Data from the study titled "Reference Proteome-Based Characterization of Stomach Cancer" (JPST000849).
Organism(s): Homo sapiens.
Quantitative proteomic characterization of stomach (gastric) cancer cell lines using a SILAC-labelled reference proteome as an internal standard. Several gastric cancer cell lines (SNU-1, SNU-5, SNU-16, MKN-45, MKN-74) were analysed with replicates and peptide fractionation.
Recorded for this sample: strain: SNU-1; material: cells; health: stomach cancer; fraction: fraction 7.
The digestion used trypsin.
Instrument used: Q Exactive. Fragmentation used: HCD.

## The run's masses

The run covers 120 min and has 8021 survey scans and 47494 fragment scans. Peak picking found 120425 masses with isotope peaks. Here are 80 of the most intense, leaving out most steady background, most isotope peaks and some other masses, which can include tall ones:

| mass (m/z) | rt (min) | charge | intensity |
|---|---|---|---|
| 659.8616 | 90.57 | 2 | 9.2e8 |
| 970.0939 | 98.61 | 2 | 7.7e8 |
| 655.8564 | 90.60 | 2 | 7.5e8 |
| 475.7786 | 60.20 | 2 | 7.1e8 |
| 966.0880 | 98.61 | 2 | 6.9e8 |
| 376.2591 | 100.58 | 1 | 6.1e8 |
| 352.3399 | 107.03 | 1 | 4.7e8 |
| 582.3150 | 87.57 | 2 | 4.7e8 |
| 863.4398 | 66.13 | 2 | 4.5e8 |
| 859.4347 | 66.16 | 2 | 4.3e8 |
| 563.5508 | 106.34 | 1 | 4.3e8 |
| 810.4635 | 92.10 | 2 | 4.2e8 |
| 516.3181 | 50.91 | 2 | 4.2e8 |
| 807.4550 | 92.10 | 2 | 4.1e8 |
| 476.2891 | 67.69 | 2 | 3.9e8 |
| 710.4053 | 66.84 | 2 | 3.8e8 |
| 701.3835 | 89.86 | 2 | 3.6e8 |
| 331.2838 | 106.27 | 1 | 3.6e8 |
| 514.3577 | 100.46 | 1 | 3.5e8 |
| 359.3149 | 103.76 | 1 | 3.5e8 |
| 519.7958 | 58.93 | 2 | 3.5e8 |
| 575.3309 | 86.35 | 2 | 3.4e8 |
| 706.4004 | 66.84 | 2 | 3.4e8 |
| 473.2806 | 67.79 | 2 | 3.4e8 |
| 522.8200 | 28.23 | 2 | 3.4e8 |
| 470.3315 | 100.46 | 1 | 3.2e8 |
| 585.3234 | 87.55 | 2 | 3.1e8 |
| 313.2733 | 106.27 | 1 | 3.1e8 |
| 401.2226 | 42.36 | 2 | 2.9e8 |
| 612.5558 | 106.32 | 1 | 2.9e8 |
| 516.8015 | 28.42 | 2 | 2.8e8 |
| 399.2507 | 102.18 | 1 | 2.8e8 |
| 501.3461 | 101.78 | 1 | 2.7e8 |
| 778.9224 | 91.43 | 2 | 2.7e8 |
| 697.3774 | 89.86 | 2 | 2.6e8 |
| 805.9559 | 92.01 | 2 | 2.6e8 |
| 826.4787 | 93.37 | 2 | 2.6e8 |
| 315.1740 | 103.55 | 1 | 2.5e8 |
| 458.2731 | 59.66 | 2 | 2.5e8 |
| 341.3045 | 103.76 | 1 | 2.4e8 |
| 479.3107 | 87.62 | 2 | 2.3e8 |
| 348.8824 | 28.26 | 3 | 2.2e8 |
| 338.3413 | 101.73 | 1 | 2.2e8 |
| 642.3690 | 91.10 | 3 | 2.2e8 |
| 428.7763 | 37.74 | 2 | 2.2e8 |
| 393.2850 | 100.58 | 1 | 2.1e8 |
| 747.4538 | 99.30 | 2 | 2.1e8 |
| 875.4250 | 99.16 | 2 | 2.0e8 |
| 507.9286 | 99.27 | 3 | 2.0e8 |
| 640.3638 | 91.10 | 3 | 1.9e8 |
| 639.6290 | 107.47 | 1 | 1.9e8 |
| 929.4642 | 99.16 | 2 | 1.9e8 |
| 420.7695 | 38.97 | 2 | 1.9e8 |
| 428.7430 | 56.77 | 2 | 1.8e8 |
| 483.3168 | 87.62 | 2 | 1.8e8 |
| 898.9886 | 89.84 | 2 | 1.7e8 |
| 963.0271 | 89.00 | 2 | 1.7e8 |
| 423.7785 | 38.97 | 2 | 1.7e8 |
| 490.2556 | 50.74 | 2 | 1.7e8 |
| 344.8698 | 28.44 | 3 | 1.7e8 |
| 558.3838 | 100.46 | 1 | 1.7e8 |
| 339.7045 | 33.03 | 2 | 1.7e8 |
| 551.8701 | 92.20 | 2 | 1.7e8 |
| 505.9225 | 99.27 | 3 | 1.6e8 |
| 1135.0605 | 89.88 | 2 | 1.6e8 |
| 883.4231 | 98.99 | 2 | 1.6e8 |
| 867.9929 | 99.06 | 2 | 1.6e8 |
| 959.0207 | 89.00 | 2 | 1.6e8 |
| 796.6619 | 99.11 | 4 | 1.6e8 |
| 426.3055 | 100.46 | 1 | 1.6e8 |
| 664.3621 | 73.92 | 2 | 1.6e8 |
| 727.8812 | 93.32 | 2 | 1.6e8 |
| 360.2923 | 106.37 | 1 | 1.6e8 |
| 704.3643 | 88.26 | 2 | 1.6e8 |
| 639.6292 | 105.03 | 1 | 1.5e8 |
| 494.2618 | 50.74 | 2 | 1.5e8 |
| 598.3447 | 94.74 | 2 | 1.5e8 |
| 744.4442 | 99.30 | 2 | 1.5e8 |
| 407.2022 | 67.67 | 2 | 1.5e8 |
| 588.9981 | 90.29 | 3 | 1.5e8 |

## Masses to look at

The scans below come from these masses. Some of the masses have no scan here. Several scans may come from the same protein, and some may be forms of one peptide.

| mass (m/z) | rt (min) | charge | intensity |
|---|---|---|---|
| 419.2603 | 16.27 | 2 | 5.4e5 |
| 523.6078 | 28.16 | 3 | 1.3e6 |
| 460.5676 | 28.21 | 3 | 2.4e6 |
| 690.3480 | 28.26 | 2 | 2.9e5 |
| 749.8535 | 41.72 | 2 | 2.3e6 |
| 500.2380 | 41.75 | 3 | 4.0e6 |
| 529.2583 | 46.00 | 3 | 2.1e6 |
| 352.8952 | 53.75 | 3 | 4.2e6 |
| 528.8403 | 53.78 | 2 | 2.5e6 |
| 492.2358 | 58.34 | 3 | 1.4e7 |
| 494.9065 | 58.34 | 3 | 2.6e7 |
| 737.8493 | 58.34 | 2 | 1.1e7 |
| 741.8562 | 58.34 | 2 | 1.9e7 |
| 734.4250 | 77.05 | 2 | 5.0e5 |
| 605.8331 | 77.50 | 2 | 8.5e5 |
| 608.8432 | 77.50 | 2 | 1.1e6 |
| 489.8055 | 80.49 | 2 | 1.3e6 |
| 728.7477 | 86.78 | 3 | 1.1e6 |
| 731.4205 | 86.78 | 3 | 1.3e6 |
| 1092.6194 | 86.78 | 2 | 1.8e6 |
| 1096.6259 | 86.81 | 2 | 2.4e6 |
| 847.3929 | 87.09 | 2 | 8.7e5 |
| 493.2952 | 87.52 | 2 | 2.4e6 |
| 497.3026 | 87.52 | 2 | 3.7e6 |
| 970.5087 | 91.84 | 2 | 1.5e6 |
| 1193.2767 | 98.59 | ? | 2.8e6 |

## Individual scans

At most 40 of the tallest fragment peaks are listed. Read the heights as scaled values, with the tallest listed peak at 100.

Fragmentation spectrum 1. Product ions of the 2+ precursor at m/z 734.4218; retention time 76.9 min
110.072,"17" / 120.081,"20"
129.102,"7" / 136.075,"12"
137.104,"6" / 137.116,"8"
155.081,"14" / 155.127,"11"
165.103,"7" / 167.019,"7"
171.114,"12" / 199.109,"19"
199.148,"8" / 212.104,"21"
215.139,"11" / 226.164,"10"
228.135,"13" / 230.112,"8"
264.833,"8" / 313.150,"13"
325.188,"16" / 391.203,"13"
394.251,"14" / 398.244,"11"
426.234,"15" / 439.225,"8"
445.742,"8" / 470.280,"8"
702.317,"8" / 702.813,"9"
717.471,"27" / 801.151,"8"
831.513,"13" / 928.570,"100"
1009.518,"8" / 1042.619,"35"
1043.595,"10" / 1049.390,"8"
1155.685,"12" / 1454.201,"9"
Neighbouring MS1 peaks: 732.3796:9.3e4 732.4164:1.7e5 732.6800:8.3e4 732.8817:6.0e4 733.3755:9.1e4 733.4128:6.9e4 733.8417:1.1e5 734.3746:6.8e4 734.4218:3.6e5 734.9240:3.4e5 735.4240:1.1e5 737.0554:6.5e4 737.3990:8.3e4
Marked peaks: y_3+ +NVR(+6) 394.25, y_6+ +PLI 717.47, y_7+ +N 831.51, y_8+ +P 928.57, y_9+ +N 1042.62, y_10+ +L 1155.69, b_2+ +TP 199.11, b_3+ +N 313.15, b_4+ +L 426.23, a_2+ 171.11, int. PN 212.10, int. NL 228.14, int. PNL 325.19
Sequence: TPNLNPNPLINVR(+6)
Certainty: confident
Runners-up: none found

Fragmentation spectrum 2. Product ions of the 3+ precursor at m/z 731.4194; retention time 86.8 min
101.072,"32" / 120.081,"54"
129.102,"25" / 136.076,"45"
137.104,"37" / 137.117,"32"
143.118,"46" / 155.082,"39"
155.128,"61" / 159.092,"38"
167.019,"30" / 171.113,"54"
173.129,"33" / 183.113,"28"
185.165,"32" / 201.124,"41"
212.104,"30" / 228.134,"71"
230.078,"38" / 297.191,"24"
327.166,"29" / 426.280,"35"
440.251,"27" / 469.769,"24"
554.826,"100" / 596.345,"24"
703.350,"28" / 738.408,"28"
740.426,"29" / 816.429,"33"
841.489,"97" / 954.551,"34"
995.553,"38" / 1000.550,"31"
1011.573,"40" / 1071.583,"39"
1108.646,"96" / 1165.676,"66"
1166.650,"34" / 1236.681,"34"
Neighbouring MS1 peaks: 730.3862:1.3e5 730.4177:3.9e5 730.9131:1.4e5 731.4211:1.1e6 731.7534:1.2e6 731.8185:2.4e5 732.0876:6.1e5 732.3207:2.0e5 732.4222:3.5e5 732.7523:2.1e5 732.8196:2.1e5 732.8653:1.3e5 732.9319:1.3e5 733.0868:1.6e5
Marked peaks: y_1+ +K(+8) 155.13, y_4+ +TAV 426.28, y_8+ 841.49, y_11+ +PGL 1108.65, y_11++ 554.83, y_12+ +G 1165.68, b_2+ +LS 201.12, y_1-H2O+ 137.12, b_2-H2O+ 183.11, b_5-H2O+ 440.25, b_7-H2O+ 596.35, b_9-H2O+ 738.41, a_2+ 173.13, int. VA-CO 143.12, int. GP 155.08, int. VA 171.11, int. GPG 212.10, int. GVA 228.13, int. TAGP 327.17
Sequence: LSGTVGVAAVTAGPGLTNTVTAVK(+8)
Certainty: fairly confident
Runners-up: none found

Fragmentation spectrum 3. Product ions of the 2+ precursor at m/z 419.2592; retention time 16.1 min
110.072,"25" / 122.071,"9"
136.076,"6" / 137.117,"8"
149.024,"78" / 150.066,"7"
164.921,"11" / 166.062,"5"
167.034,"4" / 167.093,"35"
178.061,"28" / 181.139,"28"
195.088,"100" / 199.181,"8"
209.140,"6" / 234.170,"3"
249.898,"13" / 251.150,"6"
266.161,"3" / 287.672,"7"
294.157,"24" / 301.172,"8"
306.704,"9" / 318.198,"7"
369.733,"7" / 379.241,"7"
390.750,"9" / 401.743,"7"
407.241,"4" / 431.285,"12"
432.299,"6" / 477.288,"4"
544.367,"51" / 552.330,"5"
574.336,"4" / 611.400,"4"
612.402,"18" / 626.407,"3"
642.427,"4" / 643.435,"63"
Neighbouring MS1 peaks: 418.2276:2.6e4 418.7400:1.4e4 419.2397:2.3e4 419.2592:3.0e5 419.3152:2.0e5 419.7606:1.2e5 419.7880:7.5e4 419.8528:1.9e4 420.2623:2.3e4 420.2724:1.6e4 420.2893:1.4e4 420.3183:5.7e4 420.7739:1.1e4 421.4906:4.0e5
Marked peaks: y_1+ +R(+6) 181.14, y_2+ +H 318.20, y_3+ +L 431.29, y_4+ +L 544.37, y_5+ +V 643.44, y_6++ +H 390.75, b_2+ +GH 195.09, b_3+ +V 294.16, b_4+ +L 407.24, y_2-NH3+ 301.17, y_5-NH3+ 626.41, a_2+ 167.09, a_3+ 266.16, int. LH 251.15, imm. H 110.07
Sequence: GHVLLHR(+6)
Certainty: fairly confident
Runners-up: none found

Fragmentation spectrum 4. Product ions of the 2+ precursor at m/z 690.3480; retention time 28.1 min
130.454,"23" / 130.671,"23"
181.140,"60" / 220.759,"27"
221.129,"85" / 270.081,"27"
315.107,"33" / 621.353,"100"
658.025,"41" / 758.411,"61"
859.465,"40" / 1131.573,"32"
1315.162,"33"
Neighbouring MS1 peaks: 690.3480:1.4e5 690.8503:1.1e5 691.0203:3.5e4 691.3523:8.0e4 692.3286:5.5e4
Marked peaks: y_1+ +R(+6) 181.14, y_5+ 621.35, y_6+ +H 758.41, y_7+ +T 859.47, y_10+ +SGQ 1131.57, a_2+ 221.13
Sequence: TFSGQTHGFVHR(+6)
Certainty: fairly confident
Runners-up: none found

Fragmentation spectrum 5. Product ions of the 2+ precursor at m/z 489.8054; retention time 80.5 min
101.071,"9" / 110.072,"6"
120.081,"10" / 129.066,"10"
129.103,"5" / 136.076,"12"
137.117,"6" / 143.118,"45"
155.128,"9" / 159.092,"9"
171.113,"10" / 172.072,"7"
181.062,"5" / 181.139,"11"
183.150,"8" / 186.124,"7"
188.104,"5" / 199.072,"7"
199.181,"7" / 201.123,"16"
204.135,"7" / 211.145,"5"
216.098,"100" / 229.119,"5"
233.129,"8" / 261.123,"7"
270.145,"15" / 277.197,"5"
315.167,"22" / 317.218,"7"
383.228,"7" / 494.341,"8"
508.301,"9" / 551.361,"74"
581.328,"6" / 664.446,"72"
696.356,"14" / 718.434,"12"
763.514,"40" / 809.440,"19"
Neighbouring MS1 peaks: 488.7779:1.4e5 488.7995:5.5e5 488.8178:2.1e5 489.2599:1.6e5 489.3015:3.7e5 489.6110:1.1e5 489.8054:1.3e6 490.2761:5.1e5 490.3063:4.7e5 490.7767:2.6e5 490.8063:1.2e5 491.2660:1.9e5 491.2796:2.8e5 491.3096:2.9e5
Marked peaks: y_1+ +R(+6) 181.14, y_4+ +SIL 494.34, y_5+ +G 551.36, y_6+ +L 664.45, y_7+ +V 763.51, b_2+ +TN 216.10, b_3+ +V 315.17, y_2-NH3+ 277.20, b_2-NH3+ 199.07, a_2+ 188.10, int. LG-CO 143.12, int. LG 171.11, int. SI 201.12
Sequence: TNVLGSILR(+6)
Certainty: confident
Runners-up: none found

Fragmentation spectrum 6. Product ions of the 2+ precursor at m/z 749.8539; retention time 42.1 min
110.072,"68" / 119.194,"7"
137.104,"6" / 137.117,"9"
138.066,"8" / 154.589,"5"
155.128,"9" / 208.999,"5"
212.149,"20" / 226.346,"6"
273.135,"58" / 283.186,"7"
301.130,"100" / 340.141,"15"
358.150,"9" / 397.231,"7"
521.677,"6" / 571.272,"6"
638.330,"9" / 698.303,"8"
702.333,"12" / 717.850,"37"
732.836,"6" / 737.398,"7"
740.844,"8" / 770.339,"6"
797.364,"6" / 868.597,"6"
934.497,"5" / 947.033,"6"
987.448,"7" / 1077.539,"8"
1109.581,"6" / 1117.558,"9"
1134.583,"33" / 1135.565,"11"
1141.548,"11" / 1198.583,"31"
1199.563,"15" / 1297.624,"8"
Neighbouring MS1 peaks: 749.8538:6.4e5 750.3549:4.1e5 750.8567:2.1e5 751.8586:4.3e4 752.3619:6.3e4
Marked peaks: y_1+ +K(+8) 155.13, y_2+ +G 212.15, y_3+ +A 283.19, y_4+ +N 397.23, y_7+ +SM(ox)A 702.33, y_11+ 1141.55, y_11++ 571.27, y_12+ +G 1198.58, b_2+ +HY 301.13, b_3+ +G 358.15, b_6+ +PGW 698.30, b_7+ +V 797.36, y_1-H2O+ 137.12, y_12-CH4SO+ 1134.58, b_3-H2O+ 340.14, a_2+ 273.14, p-CH4SO++ 717.85, p-H2O++ 740.84, imm. H 110.07
Sequence: HYGPGWVSM(ox)ANAGK(+8)
Certainty: confident
Runners-up: none found

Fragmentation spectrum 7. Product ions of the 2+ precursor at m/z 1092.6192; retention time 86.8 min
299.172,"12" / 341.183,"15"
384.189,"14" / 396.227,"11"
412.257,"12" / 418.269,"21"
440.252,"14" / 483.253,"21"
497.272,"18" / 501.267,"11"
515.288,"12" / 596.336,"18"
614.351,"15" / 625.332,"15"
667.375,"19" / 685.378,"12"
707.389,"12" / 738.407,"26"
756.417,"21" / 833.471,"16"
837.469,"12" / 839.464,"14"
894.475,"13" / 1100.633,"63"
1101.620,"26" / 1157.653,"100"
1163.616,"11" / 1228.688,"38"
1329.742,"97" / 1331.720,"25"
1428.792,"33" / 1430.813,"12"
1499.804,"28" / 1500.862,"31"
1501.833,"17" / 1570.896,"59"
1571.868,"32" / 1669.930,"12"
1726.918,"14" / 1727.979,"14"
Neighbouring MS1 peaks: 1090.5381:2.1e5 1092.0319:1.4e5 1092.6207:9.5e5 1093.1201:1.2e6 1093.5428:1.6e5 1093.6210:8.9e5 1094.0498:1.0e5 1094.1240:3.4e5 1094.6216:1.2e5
Compared with scan 2, this peptide measures about 8.01 Da lighter. Shifted by that mass: that scan's y_4+ to 418.27, y_8+ to 833.47, y_11+ to 1100.63, y_12+ to 1157.65.
Marked peaks: y_4+ 418.27, y_8+ 833.47, y_11+ +PGL 1100.63, y_12+ +G 1157.65, y_13+ +A 1228.69, y_14+ +T 1329.74, y_15+ +V 1428.79, y_17+ +AA 1570.90, y_18+ +V 1669.93, b_6+ 515.29, b_7+ +V 614.35, b_8+ +A 685.38, b_9+ +A 756.42, b_4-H2O+ 341.18, b_5-H2O+ 440.25, b_6-H2O+ 497.27, b_7-H2O+ 596.34, b_8-H2O+ 667.38, b_9-H2O+ 738.41, b_10-H2O+ 837.47, int. GVAA 299.17, int. PGLTN 483.25
Sequence: LSGTVGVAAVTAGPGLTNTVTAVK
Certainty: fairly confident
Runners-up: none found

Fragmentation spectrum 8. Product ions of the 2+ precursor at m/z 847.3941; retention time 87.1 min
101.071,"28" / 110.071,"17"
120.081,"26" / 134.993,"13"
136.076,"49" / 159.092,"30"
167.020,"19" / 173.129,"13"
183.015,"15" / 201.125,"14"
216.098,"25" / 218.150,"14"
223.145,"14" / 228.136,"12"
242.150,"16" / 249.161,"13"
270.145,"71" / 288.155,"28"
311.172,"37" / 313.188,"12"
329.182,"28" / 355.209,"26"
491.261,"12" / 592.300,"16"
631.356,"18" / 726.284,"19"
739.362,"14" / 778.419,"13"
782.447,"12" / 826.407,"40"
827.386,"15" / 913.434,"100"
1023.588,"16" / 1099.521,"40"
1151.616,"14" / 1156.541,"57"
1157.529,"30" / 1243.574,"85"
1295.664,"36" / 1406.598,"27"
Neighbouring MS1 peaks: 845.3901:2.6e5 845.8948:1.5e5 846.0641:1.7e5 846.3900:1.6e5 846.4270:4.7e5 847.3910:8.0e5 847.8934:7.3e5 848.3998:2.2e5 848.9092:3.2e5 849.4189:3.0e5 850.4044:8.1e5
Marked peaks: y_5+ 491.26, y_6+ +T 592.30, y_7+ +F 739.36, y_8+ +S 826.41, y_9+ +S 913.43, y_10+ +W 1099.52, y_11+ +G 1156.54, y_12+ +S 1243.57, b_3+ +SSL 288.16, b_3-H2O+ 270.15, int. SL-CO 173.13, int. SL 201.13, int. GAS 216.10, imm. F 120.08, imm. Y 136.08, imm. W 159.09
Sequence: SSLYSGWSSFTTGASR
Certainty: confident
Runners-up: none found

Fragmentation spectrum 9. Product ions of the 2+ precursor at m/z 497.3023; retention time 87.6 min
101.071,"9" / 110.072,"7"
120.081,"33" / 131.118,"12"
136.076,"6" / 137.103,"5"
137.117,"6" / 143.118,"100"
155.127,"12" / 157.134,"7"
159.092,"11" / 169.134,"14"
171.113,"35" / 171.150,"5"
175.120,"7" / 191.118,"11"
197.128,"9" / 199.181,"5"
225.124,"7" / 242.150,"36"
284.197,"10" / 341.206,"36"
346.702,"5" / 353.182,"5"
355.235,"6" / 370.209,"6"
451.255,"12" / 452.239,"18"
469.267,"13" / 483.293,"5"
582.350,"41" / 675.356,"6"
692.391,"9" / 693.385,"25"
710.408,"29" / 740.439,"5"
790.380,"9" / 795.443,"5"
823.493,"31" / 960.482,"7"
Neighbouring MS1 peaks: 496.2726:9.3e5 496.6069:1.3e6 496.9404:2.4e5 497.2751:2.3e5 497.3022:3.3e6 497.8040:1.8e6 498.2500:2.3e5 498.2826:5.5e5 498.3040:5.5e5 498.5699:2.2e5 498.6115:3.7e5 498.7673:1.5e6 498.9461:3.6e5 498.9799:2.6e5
Marked peaks: y_1+ +K(+8) 155.13, y_2+ +W 341.21, y_3+ +Q 469.27, y_4+ +L 582.35, y_5+ +Q 710.41, y_6+ +L 823.49, b_2+ +GL 171.11, b_3+ +L 284.20, y_1-H2O+ 137.12, y_3-H2O+ 451.26, y_3-NH3+ 452.24, y_5-NH3+ 693.39, a_2+ 143.12, int. LQ 242.15, int. LLQ 355.24, int. QLQ 370.21, int. LQLQ 483.29, imm. Q 101.07, imm. W 159.09
Sequence: GLLQLQWK(+8)
Certainty: confident
Runners-up: none found

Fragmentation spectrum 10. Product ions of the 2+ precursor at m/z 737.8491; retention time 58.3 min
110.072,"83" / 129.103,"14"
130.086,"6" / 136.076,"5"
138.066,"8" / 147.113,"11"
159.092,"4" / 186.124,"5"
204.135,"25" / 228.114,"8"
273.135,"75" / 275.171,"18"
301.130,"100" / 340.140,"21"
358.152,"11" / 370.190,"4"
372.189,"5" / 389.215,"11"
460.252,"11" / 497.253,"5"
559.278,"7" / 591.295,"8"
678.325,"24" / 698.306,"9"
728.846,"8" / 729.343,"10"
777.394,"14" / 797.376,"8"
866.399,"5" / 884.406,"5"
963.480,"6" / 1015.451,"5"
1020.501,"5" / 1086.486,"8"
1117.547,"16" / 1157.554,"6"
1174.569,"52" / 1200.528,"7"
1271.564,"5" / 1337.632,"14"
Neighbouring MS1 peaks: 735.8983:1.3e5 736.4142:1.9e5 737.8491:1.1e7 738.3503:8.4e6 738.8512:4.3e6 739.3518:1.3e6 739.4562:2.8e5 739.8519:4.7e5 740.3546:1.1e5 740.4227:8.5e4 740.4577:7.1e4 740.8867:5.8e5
Relative to scan 6, this peptide measures about 24.01 Da lighter. The peaks in common include scan 6's b_2+, b_3+, b_6+ and b_7+. Shifted by that mass, divided by the ion's charge: scan 6's y_7+ to 678.33, y_11+ to 1117.55, y_11++ to 559.28, y_12+ to 1174.57.
Marked peaks: y_1+ +K 147.11, y_2+ +G 204.14, y_3+ +A 275.17, y_4+ +N 389.22, y_5+ +A 460.25, y_6+ +M 591.30, y_7+ +S 678.33, y_8+ +V 777.39, y_9+ +W 963.48, y_10+ +G 1020.50, y_11+ +P 1117.55, y_11++ 559.28, y_12+ +G 1174.57, y_13+ +Y 1337.63, b_2+ +HY 301.13, b_3+ +G 358.15, b_6+ +PGW 698.31, b_7+ +V 797.38, b_8+ +S 884.41, b_9+ +M 1015.45, b_10+ +A 1086.49, b_11+ +N 1200.53, b_12+ +A 1271.56, y_1-H2O+ 129.10, y_1-NH3+ 130.09, y_2-H2O+ 186.12, y_4-NH3+ 372.19, b_3-H2O+ 340.14, b_8-H2O+ 866.40, a_2+ 273.14, p-H2O++ 728.85, p-NH3++ 729.34, imm. H 110.07, imm. Y 136.08, imm. W 159.09
Sequence: HYGPGWVSMANAGK
Certainty: confident
Runners-up: none found

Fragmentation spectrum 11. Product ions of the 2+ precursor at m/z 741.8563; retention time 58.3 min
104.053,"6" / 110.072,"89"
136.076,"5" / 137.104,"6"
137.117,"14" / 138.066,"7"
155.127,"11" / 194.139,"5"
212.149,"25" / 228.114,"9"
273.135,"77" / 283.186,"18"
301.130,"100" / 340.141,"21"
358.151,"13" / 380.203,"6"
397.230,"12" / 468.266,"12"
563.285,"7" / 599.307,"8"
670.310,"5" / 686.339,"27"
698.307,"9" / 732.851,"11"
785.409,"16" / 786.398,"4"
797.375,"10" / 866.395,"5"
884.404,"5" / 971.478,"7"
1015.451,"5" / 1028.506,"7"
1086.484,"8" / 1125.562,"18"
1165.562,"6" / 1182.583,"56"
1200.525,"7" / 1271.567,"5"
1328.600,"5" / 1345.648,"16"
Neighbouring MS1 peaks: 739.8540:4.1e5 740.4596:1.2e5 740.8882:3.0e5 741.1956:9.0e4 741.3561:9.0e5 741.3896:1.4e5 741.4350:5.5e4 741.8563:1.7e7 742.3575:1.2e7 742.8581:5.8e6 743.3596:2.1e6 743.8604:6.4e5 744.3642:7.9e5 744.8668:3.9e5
Against scan 10, this peptide measures about 8.01 Da heavier. Recurring here: that scan's b_3+, b_6+, b_7+, b_8+, b_9+, b_10+, b_11+ and b_12+. Shifted by that mass: that scan's y_1+ to 155.13, y_2+ to 212.15, y_3+ to 283.19, y_4+ to 397.23, y_5+ to 468.27.
Marked peaks: y_1+ +K(+8) 155.13, y_2+ +G 212.15, y_3+ +A 283.19, y_4+ +N 397.23, y_5+ +A 468.27, y_6+ +M 599.31, y_7+ +S 686.34, y_8+ +V 785.41, y_10+ +GW 1028.51, y_11+ +P 1125.56, y_11++ 563.29, y_12+ +G 1182.58, y_13+ +Y 1345.65, b_2+ +HY 301.13, b_3+ +G 358.15, b_6+ +PGW 698.31, b_7+ +V 797.38, b_8+ +S 884.40, b_9+ +M 1015.45, b_10+ +A 1086.48, b_11+ +N 1200.53, b_12+ +A 1271.57, y_1-H2O+ 137.12, y_2-H2O+ 194.14, y_4-NH3+ 380.20, y_12-NH3+ 1165.56, b_3-H2O+ 340.14, b_8-H2O+ 866.40, a_2+ 273.14, a_6+ 670.31, p-H2O++ 732.85, imm. M 104.05, imm. H 110.07, imm. Y 136.08
Sequence: HYGPGWVSMANAGK(+8)
Certainty: confident
Runners-up: none found

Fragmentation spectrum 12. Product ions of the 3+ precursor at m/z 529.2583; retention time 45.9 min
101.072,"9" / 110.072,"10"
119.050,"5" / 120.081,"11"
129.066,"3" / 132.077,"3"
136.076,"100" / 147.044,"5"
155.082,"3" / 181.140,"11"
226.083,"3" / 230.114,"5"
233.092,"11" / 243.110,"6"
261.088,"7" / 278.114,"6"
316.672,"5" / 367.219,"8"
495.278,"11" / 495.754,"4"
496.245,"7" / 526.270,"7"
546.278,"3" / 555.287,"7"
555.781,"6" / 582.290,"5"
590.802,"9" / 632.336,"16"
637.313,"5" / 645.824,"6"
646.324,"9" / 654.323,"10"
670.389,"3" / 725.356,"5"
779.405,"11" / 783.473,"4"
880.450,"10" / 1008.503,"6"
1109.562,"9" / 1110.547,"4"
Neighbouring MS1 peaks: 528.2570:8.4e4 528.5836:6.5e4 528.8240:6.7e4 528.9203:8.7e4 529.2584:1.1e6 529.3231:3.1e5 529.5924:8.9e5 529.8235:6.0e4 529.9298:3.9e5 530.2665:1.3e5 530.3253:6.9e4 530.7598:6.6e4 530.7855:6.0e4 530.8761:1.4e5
Marked peaks: y_1+ +R(+6) 181.14, y_2+ +W 367.22, y_3+ +Q 495.28, y_4+ +H 632.34, y_4++ 316.67, y_5+ +F 779.41, y_6+ +T 880.45, y_7+ +Q 1008.50, y_8+ +T 1109.56, y_8++ 555.29, y_9++ +A 590.80, b_2+ +YN 278.11, y_7-H2O++ 495.75, y_7-NH3++ 496.25, y_8-H2O++ 546.28, y_9-NH3++ 582.29, y_10-H2O++ 645.82, y_10-NH3++ 646.32, b_2-NH3+ 261.09, int. TQ 230.11, int. NQ 243.11, imm. Q 101.07, imm. H 110.07, imm. F 120.08, imm. Y 136.08
Sequence: YNQATQTFHQWR(+6)
Certainty: confident
Runners-up: none found

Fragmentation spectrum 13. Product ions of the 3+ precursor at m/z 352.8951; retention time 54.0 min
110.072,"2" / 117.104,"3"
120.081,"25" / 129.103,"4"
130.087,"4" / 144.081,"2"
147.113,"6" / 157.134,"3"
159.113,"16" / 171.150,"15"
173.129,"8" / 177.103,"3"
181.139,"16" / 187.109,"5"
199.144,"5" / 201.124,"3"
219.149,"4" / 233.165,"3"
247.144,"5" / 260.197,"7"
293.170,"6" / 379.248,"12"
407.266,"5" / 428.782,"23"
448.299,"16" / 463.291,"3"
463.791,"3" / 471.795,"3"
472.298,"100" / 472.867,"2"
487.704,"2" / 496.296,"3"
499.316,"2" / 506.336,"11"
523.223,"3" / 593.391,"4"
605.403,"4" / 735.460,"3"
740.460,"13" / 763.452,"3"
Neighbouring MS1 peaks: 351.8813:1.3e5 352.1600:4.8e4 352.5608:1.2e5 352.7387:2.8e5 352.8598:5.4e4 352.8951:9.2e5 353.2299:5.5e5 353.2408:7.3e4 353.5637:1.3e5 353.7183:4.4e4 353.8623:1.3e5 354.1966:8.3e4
Marked peaks: y_1+ +R(+6) 181.14, y_4+ +PGL 448.30, y_6++ +FR(+6) 379.25, y_7++ +V 428.78, y_8++ +S 472.30, b_2+ +IS 201.12, b_7+ 763.45, y_5-NH3+ 593.39, y_6-NH3+ 740.46, y_8-H2O++ 463.29, a_2+ 173.13, a_7+ 735.46, int. SV-CO 159.11, int. SV 187.11, int. VF-CO 219.15, int. VF 247.14, int. SVFR(+6) 496.30, imm. F 120.08
Sequence: ISVFR(+6)PGLR(+6)
Certainty: confident
Runners-up: none found

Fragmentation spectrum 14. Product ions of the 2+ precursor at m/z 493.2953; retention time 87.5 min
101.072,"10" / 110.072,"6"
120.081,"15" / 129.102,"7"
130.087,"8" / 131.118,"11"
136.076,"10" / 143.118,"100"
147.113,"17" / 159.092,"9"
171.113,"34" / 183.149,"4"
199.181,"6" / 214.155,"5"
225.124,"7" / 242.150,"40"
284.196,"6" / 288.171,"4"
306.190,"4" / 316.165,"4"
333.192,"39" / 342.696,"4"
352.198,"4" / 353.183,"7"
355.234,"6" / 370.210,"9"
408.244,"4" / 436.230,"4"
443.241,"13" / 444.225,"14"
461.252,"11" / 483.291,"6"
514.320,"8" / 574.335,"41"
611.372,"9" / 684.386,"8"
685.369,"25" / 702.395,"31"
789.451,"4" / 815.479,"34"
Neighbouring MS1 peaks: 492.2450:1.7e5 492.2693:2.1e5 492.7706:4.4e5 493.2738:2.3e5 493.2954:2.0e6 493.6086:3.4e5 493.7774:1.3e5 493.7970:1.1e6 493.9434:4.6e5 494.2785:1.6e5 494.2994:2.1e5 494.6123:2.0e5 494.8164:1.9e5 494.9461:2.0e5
Against scan 9, this peptide measures about 8.01 Da lighter. Recurring here: that scan's b_2+ and b_3+. Shifted by that mass: that scan's y_1+ to 147.11, y_2+ to 333.19, y_3+ to 461.25, y_4+ to 574.34, y_5+ to 702.40.
Marked peaks: y_1+ +K 147.11, y_2+ +W 333.19, y_3+ +Q 461.25, y_4+ +L 574.34, y_5+ +Q 702.40, y_6+ +L 815.48, y_6++ 408.24, b_2+ +GL 171.11, b_3+ +L 284.20, y_1-H2O+ 129.10, y_1-NH3+ 130.09, y_2-NH3+ 316.17, y_3-H2O+ 443.24, y_3-NH3+ 444.23, y_5-NH3+ 685.37, a_2+ 143.12, int. LQ-CO 214.16, int. LQ 242.15, int. LLQ 355.23, int. QLQ 370.21, int. LQLQ 483.29, imm. Q 101.07, imm. W 159.09
Sequence: GLLQLQWK
Certainty: confident
Runners-up: none found

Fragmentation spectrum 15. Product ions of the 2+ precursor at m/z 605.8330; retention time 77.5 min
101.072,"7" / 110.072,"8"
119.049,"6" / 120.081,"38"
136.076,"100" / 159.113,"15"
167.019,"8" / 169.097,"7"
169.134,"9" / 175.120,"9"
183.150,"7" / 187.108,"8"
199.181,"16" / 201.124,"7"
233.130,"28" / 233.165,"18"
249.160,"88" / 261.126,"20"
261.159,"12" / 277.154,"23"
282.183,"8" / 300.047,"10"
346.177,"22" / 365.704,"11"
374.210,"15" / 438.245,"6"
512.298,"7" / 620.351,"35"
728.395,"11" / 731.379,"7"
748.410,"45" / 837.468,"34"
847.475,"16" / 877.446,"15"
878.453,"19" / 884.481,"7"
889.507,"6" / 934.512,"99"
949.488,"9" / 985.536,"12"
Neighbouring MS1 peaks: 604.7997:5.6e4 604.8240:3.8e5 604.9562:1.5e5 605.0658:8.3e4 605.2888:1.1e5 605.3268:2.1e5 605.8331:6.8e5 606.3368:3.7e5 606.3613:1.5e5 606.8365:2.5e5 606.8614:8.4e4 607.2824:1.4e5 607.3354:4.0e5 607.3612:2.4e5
Marked peaks: y_1+ +R 175.12, y_5+ 620.35, y_6+ +Q 748.41, y_7+ +V 847.48, y_8+ +S 934.51, b_2+ +YL 277.15, y_6-NH3+ 731.38, b_3-H2O+ 346.18, a_2+ 249.16, int. SV-CO 159.11, int. SV-H2O 169.10, int. SV 187.11, int. LS 201.12, int. LF-CO 233.17, int. LF 261.16, imm. Q 101.07, imm. F 120.08, imm. Y 136.08
Sequence: YLSVQGQLFR
Certainty: confident
Runners-up: none found

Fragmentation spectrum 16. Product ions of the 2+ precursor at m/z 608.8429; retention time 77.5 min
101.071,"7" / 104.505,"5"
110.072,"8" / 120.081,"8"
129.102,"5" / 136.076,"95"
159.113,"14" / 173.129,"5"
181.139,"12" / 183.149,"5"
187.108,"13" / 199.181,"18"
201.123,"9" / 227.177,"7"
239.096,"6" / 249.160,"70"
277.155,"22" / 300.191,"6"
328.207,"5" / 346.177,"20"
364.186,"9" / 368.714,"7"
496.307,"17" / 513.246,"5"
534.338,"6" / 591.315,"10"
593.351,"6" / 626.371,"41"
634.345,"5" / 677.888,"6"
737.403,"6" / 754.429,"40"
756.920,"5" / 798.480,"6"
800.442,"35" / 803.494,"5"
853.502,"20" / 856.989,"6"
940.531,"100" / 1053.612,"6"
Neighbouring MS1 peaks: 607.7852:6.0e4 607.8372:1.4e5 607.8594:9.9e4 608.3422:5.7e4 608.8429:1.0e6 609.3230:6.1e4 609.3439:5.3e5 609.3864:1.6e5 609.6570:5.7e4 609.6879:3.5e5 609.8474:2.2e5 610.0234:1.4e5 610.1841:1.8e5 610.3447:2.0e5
Against scan 15, this peptide measures about 6.02 Da heavier. Shared peaks include that scan's b_2+. Shifted by that mass: scan 15's y_1+ to 181.14, y_5+ to 626.37, y_6+ to 754.43, y_7+ to 853.50, y_8+ to 940.53.
Marked peaks: y_1+ +R(+6) 181.14, y_2+ +F 328.21, y_5+ +GQL 626.37, y_6+ +Q 754.43, y_7+ +V 853.50, y_8+ +S 940.53, y_9+ +L 1053.61, b_2+ +YL 277.16, b_3+ +S 364.19, b_5+ +VQ 591.32, y_6-NH3+ 737.40, b_3-H2O+ 346.18, a_2+ 249.16, int. SV-CO 159.11, int. LS-CO 173.13, int. SV 187.11, int. LS 201.12, int. LSV 300.19, imm. Q 101.07, imm. F 120.08, imm. Y 136.08
Sequence: YLSVQGQLFR(+6)
Certainty: confident
Runners-up: none found

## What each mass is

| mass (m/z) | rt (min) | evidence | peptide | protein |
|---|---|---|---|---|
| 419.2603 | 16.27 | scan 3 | GHVLLHR(+6) | DDAH1 |
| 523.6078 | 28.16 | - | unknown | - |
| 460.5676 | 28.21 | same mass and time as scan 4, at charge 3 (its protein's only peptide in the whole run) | TFSGQTHGFVHR(+6) | CMBL (rests on one peptide) |
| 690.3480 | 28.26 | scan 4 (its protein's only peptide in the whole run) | TFSGQTHGFVHR(+6) | CMBL (rests on one peptide) |
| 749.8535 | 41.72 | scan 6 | HYGPGWVSM(ox)ANAGK(+8) | PPIB |
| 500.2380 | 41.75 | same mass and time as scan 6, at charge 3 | HYGPGWVSM(ox)ANAGK(+8) | PPIB |
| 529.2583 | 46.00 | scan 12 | YNQATQTFHQWR(+6) | ENAH |
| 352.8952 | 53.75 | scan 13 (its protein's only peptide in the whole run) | ISVFR(+6)PGLR(+6) | SSBP1 (rests on one peptide) |
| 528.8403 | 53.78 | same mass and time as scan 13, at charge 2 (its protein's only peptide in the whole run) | ISVFR(+6)PGLR(+6) | SSBP1 (rests on one peptide) |
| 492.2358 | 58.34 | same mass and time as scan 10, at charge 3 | HYGPGWVSMANAGK | PPIB |
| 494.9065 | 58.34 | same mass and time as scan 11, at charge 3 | HYGPGWVSMANAGK(+8) | PPIB |
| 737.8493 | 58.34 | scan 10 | HYGPGWVSMANAGK | PPIB |
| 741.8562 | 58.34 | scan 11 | HYGPGWVSMANAGK(+8) | PPIB |
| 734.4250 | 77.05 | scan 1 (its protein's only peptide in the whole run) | TPNLNPNPLINVR(+6) | TMEM259 (rests on one peptide) |
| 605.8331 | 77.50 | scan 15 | YLSVQGQLFR | MTCH1 |
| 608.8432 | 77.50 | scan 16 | YLSVQGQLFR(+6) | MTCH1 |
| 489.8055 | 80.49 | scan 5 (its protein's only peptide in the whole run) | TNVLGSILR(+6) | NARS2 (rests on one peptide) |
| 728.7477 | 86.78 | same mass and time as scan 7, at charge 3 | LSGTVGVAAVTAGPGLTNTVTAVK | ILVBL |
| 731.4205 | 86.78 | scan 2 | LSGTVGVAAVTAGPGLTNTVTAVK(+8) | ILVBL |
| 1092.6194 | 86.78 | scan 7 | LSGTVGVAAVTAGPGLTNTVTAVK | ILVBL |
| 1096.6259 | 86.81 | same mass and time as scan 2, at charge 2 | LSGTVGVAAVTAGPGLTNTVTAVK(+8) | ILVBL |
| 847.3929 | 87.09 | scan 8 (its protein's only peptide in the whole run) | SSLYSGWSSFTTGASR | ARFGAP1 (rests on one peptide) |
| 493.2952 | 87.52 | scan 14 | GLLQLQWK | TOMM70 |
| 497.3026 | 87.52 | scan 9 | GLLQLQWK(+8) | TOMM70 |
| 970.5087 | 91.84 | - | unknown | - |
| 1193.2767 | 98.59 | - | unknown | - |